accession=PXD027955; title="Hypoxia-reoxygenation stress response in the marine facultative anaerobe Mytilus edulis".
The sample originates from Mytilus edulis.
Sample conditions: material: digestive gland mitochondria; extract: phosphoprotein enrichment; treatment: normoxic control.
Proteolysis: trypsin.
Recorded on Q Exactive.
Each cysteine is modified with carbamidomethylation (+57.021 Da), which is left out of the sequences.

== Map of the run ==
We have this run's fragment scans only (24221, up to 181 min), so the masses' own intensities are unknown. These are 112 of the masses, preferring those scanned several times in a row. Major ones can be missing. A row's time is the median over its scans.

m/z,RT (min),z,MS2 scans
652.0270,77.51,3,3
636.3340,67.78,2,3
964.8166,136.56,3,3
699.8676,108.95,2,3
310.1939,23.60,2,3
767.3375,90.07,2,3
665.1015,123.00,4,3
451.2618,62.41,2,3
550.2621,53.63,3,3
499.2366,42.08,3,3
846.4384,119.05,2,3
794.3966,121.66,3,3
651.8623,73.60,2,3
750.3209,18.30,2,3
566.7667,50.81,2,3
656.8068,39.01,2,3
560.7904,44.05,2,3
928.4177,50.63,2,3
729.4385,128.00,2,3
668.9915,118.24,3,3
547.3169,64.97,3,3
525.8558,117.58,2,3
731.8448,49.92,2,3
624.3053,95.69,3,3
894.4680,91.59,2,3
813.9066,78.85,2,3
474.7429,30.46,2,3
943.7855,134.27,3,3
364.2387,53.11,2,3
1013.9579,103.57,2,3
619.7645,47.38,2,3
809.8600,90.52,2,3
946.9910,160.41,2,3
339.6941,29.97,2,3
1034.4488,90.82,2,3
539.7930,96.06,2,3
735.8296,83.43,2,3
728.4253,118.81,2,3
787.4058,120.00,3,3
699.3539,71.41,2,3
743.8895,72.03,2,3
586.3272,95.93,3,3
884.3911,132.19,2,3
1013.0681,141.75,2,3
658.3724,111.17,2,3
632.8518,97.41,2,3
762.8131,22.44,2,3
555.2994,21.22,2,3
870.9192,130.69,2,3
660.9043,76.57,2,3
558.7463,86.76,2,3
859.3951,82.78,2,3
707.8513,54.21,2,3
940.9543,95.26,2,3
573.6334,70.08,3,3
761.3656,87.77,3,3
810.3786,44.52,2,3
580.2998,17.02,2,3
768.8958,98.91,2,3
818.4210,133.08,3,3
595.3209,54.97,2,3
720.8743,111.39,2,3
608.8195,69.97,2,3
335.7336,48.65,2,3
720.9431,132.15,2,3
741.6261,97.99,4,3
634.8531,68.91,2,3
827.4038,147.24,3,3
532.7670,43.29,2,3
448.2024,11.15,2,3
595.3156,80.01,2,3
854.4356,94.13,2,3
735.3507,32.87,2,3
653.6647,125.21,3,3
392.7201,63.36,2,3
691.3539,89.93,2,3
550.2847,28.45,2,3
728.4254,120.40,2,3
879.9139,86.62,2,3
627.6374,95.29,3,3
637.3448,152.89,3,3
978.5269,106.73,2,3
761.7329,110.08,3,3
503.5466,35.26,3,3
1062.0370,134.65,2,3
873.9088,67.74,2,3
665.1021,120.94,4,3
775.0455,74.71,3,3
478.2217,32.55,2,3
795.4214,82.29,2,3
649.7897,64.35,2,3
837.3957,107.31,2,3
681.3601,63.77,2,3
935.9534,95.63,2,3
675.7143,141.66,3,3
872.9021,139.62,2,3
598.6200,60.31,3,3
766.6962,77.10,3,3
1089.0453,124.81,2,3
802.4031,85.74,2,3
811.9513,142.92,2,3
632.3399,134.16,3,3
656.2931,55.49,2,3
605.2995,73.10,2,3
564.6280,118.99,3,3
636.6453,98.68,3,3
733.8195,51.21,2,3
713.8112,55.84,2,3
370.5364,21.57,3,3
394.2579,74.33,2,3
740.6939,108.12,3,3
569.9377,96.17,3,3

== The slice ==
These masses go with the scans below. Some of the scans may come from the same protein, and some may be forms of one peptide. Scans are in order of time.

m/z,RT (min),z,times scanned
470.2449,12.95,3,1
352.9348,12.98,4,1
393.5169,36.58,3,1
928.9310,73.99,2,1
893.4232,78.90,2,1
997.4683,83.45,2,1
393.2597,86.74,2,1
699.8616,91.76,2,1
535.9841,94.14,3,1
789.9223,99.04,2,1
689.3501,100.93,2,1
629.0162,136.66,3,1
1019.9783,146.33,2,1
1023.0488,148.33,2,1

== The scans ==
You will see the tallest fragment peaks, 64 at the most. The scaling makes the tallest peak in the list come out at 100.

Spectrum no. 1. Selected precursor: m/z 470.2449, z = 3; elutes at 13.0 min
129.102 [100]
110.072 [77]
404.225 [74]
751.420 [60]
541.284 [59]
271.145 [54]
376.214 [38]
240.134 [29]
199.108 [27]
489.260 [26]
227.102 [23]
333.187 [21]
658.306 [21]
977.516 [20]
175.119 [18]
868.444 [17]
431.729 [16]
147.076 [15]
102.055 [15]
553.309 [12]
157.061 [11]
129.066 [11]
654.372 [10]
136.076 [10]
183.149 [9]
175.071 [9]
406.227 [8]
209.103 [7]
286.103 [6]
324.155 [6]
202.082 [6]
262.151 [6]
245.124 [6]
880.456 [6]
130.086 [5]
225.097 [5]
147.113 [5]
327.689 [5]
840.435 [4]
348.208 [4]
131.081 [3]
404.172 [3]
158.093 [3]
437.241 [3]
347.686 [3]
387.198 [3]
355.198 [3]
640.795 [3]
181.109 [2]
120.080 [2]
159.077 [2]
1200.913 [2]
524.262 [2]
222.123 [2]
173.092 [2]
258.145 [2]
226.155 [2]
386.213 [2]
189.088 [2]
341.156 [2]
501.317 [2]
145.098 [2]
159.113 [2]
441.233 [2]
Explained peaks: 175.119: y1 | 262.151: y2 | 333.187: y3 | 404.225: y4 | 541.284: y5 | 271.145: y5²⁺ | 654.372: y6 | 327.689: y6²⁺ | 751.420: y7 | 376.214: y7²⁺ | 880.456: y8 | 977.516: y9 | 489.260: y9²⁺ | 553.309: y10²⁺ | 441.233: y12³⁺ | 175.071: b2 | 658.306: b6 | 868.444: b8 | 158.093: y1-NH3 | 245.124: y2-NH3 | 386.213: y4-H2O | 387.198: y4-NH3 | 524.262: y5-NH3 | 431.729: y8-H2O²⁺ | 157.061: b2-H2O | 286.103: b3-H2O | 147.076: a2 | 131.081: internal-AS-CO | 159.077: internal-AS | 181.109: internal-HA-CO | 199.108: internal-PE-CO | 209.103: internal-HA | 226.155: internal-KP | 227.102: internal-PE | 240.134: internal-EK-H2O | 258.145: internal-EK | 324.155: internal-PEP | 355.198: internal-EKP | 437.241: internal-PEPL | 102.055: immonium E | 110.072: immonium H
Interpretation: SSEKPEPLHAASR
Match probability: 99%
Source protein: PTPRN (MEDL_47293, A0A8S3TLW6)

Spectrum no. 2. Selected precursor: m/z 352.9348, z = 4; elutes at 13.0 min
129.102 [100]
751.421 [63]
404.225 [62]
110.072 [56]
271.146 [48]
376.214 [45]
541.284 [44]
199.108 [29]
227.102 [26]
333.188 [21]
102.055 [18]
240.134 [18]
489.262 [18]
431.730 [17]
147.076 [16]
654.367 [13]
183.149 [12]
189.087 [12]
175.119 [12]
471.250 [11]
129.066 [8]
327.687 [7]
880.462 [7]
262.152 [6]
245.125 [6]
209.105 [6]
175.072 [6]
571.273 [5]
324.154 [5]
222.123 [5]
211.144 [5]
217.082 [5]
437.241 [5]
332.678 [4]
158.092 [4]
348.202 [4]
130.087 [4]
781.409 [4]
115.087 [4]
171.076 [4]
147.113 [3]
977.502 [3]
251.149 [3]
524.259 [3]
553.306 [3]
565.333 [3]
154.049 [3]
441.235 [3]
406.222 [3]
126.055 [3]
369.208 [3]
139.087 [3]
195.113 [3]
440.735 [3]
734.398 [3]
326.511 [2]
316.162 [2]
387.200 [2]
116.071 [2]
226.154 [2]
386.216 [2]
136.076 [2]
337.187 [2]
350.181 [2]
Same neutral mass as scan 1, in a different charge state and at about the same time. Shared peaks include that scan's y6, y6²⁺, y7, y7²⁺, y8, y9²⁺, y10²⁺ and y12³⁺.
Explained peaks: 175.119: y1 | 262.152: y2 | 333.188: y3 | 404.225: y4 | 541.284: y5 | 271.146: y5²⁺ | 654.367: y6 | 327.687: y6²⁺ | 751.421: y7 | 376.214: y7²⁺ | 251.149: y7³⁺ | 880.462: y8 | 440.735: y8²⁺ | 489.262: y9²⁺ | 326.511: y9³⁺ | 553.306: y10²⁺ | 369.208: y10³⁺ | 441.235: y12³⁺ | 175.072: b2 | 158.092: y1-NH3 | 245.125: y2-NH3 | 316.162: y3-NH3 | 386.216: y4-H2O | 387.200: y4-NH3 | 524.259: y5-NH3 | 734.398: y7-NH3 | 431.730: y8-H2O²⁺ | 147.076: a2 | 183.149: internal-PL-CO | 189.087: internal-SE-CO | 199.108: internal-PE-CO | 209.105: internal-HA | 211.144: internal-PL | 217.082: internal-SE | 226.154: internal-KP | 227.102: internal-PE | 324.154: internal-PEP | 348.202: internal-PLH | 437.241: internal-PEPL | 102.055: immonium E | 110.072: immonium H
Interpretation: SSEKPEPLHAASR
Match probability: 99%
Source protein: PTPRN (MEDL_47293, A0A8S3TLW6)

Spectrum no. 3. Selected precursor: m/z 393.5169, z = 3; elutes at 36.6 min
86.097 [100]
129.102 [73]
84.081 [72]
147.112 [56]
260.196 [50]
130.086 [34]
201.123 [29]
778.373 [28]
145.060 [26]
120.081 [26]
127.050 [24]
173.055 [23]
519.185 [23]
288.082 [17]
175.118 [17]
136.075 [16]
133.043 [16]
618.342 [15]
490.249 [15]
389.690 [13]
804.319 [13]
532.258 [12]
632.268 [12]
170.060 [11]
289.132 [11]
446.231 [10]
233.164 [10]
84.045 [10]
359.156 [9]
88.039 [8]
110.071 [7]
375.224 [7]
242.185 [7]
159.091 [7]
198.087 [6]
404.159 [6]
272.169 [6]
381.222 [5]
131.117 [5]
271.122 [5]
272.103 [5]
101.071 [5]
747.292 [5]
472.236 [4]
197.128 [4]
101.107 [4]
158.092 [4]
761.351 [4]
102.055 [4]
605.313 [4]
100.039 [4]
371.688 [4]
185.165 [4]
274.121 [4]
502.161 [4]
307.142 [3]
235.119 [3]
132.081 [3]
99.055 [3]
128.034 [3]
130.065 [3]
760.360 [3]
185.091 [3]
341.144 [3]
Explained peaks: 147.112: y1 | 260.196: y2 | 375.224: y3 | 490.249: y4 | 804.319: b6 | 129.102: y1-H2O | 130.086: y1-NH3 | 242.185: y2-H2O | 472.236: y4-H2O | 101.107: a1 | 84.081: immonium K-NH3 | 86.097: immonium L/I | 88.039: immonium D | 136.075: immonium Y
Interpretation: KYSM[+15.9949]YDDLK
Match probability: 95%
Source protein: Suppressor of cytokine signaling 7 (MEDL_21286, A0A8S3RJ51)

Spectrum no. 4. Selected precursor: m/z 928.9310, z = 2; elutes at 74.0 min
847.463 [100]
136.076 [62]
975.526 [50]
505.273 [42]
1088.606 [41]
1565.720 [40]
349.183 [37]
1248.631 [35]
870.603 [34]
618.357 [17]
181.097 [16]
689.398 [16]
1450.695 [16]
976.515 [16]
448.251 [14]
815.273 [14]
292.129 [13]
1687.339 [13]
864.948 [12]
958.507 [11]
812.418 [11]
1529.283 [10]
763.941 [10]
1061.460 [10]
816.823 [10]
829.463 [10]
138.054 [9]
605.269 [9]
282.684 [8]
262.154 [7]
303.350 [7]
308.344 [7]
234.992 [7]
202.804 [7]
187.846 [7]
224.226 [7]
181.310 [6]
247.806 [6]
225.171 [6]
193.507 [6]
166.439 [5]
Explained peaks: 262.154: y2 | 349.183: y3 | 448.251: y4 | 505.273: y5 | 618.357: y6 | 689.398: y7 | 847.463: y9 | 975.526: y10 | 1088.606: y11 | 1248.631: y12 | 1450.695: y14 | 1565.720: y15 | 292.129: b2 | 136.076: immonium Y
Interpretation: YQDSDCLQGTALGVSSR
Match probability: 90%
Source protein: CNTNAP2 (MEDL_49520, A0A8S3TT67)

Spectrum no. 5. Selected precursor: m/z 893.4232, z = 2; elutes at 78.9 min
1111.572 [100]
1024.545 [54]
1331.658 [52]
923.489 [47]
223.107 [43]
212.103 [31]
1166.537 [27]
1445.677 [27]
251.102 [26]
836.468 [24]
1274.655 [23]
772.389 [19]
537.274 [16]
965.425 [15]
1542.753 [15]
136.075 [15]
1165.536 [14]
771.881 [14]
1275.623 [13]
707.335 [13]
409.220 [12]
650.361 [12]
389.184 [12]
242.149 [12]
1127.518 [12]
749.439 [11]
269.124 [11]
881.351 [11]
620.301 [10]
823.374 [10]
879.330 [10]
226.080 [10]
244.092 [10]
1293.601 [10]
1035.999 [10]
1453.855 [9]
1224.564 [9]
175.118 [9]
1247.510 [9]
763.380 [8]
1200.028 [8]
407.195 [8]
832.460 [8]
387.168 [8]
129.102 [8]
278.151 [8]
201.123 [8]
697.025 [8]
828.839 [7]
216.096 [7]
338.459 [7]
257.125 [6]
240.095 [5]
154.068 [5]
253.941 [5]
Explained peaks: 175.118: y1 | 409.220: y3 | 537.274: y4 | 650.361: y5 | 749.439: y6 | 836.468: y7 | 923.489: y8 | 1024.545: y9 | 1111.572: y10 | 1274.655: y11 | 1331.658: y12 | 1445.677: y13 | 1542.753: y14 | 771.881: y14²⁺ | 244.092: b2 | 763.380: y14-NH3²⁺ | 226.080: b2-H2O | 216.096: a2 | 212.103: internal-NP | 223.107: internal-YS-CO | 242.149: internal-LQ | 251.102: internal-YS | 269.124: internal-PNG | 136.075: immonium Y | 772.389: y14²⁺ M+1
Interpretation: ENPNGYSTSSVLQYAR
Match probability: 99%
Source protein: Uncharacterized protein (MEDL_56163, A0A8S3UCR0)

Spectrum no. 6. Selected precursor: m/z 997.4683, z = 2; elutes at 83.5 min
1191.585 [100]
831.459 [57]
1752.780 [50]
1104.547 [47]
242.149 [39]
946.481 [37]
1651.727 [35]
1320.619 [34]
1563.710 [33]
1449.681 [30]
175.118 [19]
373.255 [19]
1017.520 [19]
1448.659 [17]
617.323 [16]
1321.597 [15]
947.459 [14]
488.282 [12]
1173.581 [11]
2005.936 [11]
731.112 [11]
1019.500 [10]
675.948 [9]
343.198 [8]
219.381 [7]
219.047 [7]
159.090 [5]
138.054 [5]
Explained peaks: 175.118: y1 | 373.255: y3 | 488.282: y4 | 617.323: y5 | 831.459: y7 | 946.481: y8 | 1017.520: y9 | 1104.547: y10 | 1191.585: y11 | 1320.619: y12 | 1449.681: y13 | 1651.727: y15 | 1752.780: y16 | 242.149: b2 | 343.198: b3 | 1173.581: y11-H2O
Interpretation: LQTSDQ[+0.9840]ESSADTIEDVVR
Match probability: 90%
Source protein: CNTNAP2 (MEDL_49520, A0A8S3TT67)

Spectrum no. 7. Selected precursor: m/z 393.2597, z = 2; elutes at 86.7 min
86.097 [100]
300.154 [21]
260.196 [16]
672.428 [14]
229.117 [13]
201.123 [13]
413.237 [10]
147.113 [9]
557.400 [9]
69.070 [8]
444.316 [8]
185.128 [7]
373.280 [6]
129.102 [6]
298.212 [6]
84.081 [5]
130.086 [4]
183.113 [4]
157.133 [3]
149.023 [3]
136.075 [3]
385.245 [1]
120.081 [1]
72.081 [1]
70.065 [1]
Explained peaks: 147.113: y1 | 260.196: y2 | 373.280: y3 | 444.316: y4 | 557.400: y5 | 672.428: y6 | 229.117: b2 | 413.237: b4 | 129.102: y1-H2O | 130.086: y1-NH3 | 201.123: a2 | 385.245: a4 | 157.133: internal-LA-CO | 185.128: internal-LA | 298.212: internal-LAI | 300.154: internal-DLA | 84.081: immonium K-NH3 | 86.097: immonium L/I
Interpretation: IDLAILK
Match probability: 50%
Close rivals: LDLALLK - 50%
Source protein: GRIN2B (MEDL_57587, A0A8S3UJZ2)

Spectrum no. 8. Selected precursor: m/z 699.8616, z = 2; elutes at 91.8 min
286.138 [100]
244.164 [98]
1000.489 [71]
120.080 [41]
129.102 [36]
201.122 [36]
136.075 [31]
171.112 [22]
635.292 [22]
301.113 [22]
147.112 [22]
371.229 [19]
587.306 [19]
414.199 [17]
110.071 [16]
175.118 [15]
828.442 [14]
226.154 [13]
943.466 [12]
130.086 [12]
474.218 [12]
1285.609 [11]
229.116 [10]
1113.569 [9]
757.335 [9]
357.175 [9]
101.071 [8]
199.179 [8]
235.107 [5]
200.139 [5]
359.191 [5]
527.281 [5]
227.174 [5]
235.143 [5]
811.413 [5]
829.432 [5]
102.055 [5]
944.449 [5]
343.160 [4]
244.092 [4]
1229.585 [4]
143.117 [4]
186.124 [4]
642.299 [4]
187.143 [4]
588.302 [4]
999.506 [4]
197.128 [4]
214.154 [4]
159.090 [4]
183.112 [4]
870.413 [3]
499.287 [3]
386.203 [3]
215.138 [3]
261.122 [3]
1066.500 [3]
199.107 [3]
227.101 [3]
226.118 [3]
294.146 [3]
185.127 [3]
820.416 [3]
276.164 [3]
Explained peaks: 147.112: y1 | 244.164: y2 | 359.191: y3 | 474.218: y4 | 587.306: y5 | 828.442: y7 | 943.466: y8 | 1000.489: y9 | 1113.569: y10 | 1285.609: y12 | 171.112: b2 | 286.138: b3 | 129.102: y1-H2O | 130.086: y1-NH3 | 226.154: y2-H2O | 811.413: y7-NH3 | 143.117: a2 | 199.179: internal-IL-CO | 201.122: internal-DI-CO | 227.174: internal-IL | 229.116: internal-DI | 244.092: internal-DQ | 301.113: internal-GDQ | 343.160: internal-GDIG | 357.175: internal-DQI | 414.199: internal-IGDQ | 101.071: immonium Q
Interpretation: LGDIGDQILDDPK
Match probability: 99%
Source protein: CNTNAP2 (MEDL_49520, A0A8S3TT67)

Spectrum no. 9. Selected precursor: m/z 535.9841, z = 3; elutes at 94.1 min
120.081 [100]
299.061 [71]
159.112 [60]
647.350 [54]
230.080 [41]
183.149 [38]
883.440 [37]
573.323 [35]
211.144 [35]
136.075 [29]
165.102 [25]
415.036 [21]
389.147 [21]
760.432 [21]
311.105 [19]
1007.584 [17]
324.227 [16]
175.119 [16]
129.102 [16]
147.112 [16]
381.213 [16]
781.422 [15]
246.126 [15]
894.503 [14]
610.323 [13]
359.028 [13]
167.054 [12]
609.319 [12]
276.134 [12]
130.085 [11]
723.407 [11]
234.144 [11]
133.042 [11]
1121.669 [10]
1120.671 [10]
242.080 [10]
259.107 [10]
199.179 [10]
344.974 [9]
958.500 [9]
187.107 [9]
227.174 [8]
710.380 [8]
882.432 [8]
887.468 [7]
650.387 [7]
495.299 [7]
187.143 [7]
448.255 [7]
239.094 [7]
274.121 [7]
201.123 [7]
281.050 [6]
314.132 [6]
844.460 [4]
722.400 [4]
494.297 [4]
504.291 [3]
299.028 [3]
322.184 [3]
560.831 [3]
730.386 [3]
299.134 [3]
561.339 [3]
Explained peaks: 147.112: y1 | 573.323: y5 | 710.380: y6 | 781.422: y7 | 894.503: y8 | 1007.584: y9 | 504.291: y9²⁺ | 1120.671: y10 | 560.831: y10²⁺ | 276.134: b2 | 129.102: y1-H2O | 130.085: y1-NH3 | 259.107: b2-NH3 | 314.132: internal-PDT | 322.184: internal-LAH | 324.227: internal-PII | 120.081: immonium F | 1121.669: y10 M+1
Interpretation: FQPIIILAHPDTIK
Match probability: 99%
Source protein: CYP4B1 (MEDL_1267, A0A8S3PP86)

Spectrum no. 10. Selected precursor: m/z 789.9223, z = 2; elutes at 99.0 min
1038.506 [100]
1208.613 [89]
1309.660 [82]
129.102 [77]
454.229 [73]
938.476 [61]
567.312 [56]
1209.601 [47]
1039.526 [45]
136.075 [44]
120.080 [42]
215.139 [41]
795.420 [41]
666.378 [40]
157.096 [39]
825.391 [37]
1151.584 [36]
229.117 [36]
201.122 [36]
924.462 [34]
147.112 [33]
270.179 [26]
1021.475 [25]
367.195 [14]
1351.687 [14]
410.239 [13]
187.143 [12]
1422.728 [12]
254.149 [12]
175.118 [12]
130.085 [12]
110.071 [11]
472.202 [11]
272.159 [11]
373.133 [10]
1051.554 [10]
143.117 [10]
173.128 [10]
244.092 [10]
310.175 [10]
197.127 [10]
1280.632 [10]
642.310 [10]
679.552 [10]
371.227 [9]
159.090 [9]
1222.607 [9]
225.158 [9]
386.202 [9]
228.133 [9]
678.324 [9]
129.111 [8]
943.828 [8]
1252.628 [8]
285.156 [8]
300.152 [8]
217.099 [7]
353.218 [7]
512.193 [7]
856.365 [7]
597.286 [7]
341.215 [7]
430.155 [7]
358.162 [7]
Explained peaks: 147.112: y1 | 310.175: y2 | 367.195: y3 | 454.229: y4 | 567.312: y5 | 666.378: y6 | 795.420: y7 | 924.462: y8 | 1038.506: y9 | 1151.584: y10 | 1208.613: y11 | 1309.660: y12 | 1422.728: y13 | 157.096: b2 | 270.179: b3 | 371.227: b4 | 130.085: y1-NH3 | 1021.475: y9-NH3 | 353.218: b4-H2O | 410.239: b5-H2O | 1252.628: b13-NH3 | 129.102: a2 | 173.128: internal-LS-CO | 187.143: internal-LT-CO | 197.127: internal-LT-H2O | 201.122: internal-LS | 215.139: internal-LT | 228.133: internal-IN | 229.117: internal-EV | 244.092: internal-NE | 254.149: internal-LTG-H2O | 272.159: internal-LTG | 285.156: internal-GIN | 373.133: internal-NEE | 386.202: internal-TGIN | 472.202: internal-NEEV | 136.075: immonium Y
Interpretation: GVLTGINEEVLSGYK
Match probability: 99%
Source protein: Contactin (MEDL_21071, A0A8S3RBN8)

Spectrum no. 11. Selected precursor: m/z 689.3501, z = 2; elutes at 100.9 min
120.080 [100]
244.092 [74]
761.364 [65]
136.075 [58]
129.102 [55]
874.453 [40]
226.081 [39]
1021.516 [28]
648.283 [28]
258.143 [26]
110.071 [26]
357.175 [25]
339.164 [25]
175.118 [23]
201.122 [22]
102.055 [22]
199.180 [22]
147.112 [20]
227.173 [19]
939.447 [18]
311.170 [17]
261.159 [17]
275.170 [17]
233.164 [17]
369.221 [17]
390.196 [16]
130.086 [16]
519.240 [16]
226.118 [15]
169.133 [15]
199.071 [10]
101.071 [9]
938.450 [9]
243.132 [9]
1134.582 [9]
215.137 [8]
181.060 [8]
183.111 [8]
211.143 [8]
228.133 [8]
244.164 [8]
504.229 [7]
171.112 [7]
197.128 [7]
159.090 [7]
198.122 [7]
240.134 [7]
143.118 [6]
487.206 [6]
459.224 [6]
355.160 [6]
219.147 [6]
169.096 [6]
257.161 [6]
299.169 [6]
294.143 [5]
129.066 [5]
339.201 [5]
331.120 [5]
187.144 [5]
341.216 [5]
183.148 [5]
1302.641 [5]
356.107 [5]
Explained peaks: 147.112: y1 | 275.170: y2 | 390.196: y3 | 519.240: y4 | 648.283: y5 | 761.364: y6 | 874.453: y7 | 1021.516: y8 | 244.092: b2 | 357.175: b3 | 129.102: y1-H2O | 130.086: y1-NH3 | 257.161: y2-H2O | 258.143: y2-NH3 | 226.081: b2-H2O | 339.164: b3-H2O | 102.055: a1 | 199.180: internal-IL-CO | 215.137: internal-LE-CO | 227.173: internal-IL | 228.133: internal-NL | 233.164: internal-LF-CO | 243.132: internal-LE | 261.159: internal-LF | 101.071: immonium Q | 120.080: immonium F
Interpretation: ENLFILEEDQK
Match probability: 99%
Source protein: Formimidoyltransferase-cyclodeaminase (MEDL_62686, A0A8S3UY74)

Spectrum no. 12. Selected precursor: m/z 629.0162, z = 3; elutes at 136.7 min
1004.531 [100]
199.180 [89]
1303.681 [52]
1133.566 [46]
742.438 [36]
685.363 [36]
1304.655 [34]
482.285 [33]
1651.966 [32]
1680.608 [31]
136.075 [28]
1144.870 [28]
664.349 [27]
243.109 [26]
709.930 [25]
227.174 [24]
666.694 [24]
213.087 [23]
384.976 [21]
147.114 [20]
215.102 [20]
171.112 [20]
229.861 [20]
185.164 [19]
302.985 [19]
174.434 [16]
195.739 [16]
Explained peaks: 482.285: y4 | 742.438: y6 | 1004.531: y8 | 1133.566: y9 | 1303.681: y11 | 227.174: b2 | 199.180: a2 | 171.112: internal-LG | 243.109: internal-GGQ
Interpretation: LLGGQIGLEDFIFAHVR
Match probability: 90%
Source protein: GIPC (MEDL_34627, A0A8S3ST22)

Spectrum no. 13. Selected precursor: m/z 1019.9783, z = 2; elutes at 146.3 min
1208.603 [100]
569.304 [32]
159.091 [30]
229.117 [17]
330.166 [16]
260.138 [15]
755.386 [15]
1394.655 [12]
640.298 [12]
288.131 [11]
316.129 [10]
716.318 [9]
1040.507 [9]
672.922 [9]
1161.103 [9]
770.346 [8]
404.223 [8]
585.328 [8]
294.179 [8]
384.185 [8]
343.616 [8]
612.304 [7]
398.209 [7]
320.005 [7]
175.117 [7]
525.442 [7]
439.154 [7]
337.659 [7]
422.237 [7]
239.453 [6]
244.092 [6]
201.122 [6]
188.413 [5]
Explained peaks: 294.179: y2 | 422.237: y3 | 569.304: y4 | 755.386: y5 | 1040.507: y8 | 1208.603: y10 | 1394.655: y12 | 229.117: b2 | 330.166: b3 | 716.318: b6 | 201.122: a2 | 244.092: internal-AGD | 260.138: internal-TW-CO | 288.131: internal-TW | 316.129: internal-WE | 159.091: immonium W
Interpretation: IDTWEADPAGDIWFQFK
Match probability: 99%
Source protein: CNTNAP2 (MEDL_49520, A0A8S3TT67)

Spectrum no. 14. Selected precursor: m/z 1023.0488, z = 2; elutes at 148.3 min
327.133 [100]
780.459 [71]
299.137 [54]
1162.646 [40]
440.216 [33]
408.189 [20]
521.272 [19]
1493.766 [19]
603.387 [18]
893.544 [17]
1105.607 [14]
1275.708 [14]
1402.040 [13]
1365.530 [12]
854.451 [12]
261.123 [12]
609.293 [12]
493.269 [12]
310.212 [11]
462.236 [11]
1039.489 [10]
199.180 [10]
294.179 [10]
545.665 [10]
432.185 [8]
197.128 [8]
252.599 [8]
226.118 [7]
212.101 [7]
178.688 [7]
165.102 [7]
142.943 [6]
Explained peaks: 780.459: y6 | 893.544: y7 | 1162.646: y10 | 327.133: b2 | 440.216: b3 | 299.137: a2 | 261.123: internal-PY | 408.189: internal-PYF | 521.272: internal-IPYF
Interpretation: YYILGCLGPDIPYFILK
Match probability: 90%
Source protein: Uncharacterized protein (MEDL_56163, A0A8S3UCR0)

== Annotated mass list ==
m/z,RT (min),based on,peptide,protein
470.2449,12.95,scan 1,SSEKPEPLHAASR,PTPRN (A0A8S3TLW6)
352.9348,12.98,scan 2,SSEKPEPLHAASR,PTPRN (A0A8S3TLW6)
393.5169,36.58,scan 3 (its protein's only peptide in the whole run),KYSM[+15.9949]YDDLK,Suppressor of cytokine signaling 7 (A0A8S3RJ51) (rests on one peptide)
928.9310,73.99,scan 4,YQDSDCLQGTALGVSSR,CNTNAP2 (A0A8S3TT67)
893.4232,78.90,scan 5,ENPNGYSTSSVLQYAR,Uncharacterized protein (A0A8S3UCR0)
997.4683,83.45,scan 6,LQTSDQ[+0.9840]ESSADTIEDVVR,CNTNAP2 (A0A8S3TT67)
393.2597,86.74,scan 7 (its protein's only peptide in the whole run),IDLAILK (I or L uncertain),GRIN2B (A0A8S3UJZ2) (rests on one peptide)
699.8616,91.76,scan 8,LGDIGDQILDDPK,CNTNAP2 (A0A8S3TT67)
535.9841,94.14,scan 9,FQPIIILAHPDTIK,CYP4B1 (A0A8S3PP86)
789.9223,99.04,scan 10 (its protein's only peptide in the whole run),GVLTGINEEVLSGYK,Contactin (A0A8S3RBN8) (rests on one peptide)
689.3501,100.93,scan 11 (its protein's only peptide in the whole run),ENLFILEEDQK,Formimidoyltransferase-cyclodeaminase (A0A8S3UY74) (rests on one peptide)
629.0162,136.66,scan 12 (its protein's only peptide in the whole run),LLGGQIGLEDFIFAHVR,GIPC (A0A8S3ST22) (rests on one peptide)
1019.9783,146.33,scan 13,IDTWEADPAGDIWFQFK,CNTNAP2 (A0A8S3TT67)
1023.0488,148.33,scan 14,YYILGCLGPDIPYFILK,Uncharacterized protein (A0A8S3UCR0)

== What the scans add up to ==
- Scans 4, 6, 8 and 13: 4 peptides of CNTNAP2 (MEDL_49520, A0A8S3TT67). These scans cover residues 29-45, 447-464, 826-842 and 1141-1153 of its 1314 residues.
- Scans 5 and 14: 2 peptides of Uncharacterized protein (MEDL_56163, A0A8S3UCR0). These scans cover residues 459-475 and 671-686 of its 782 residues.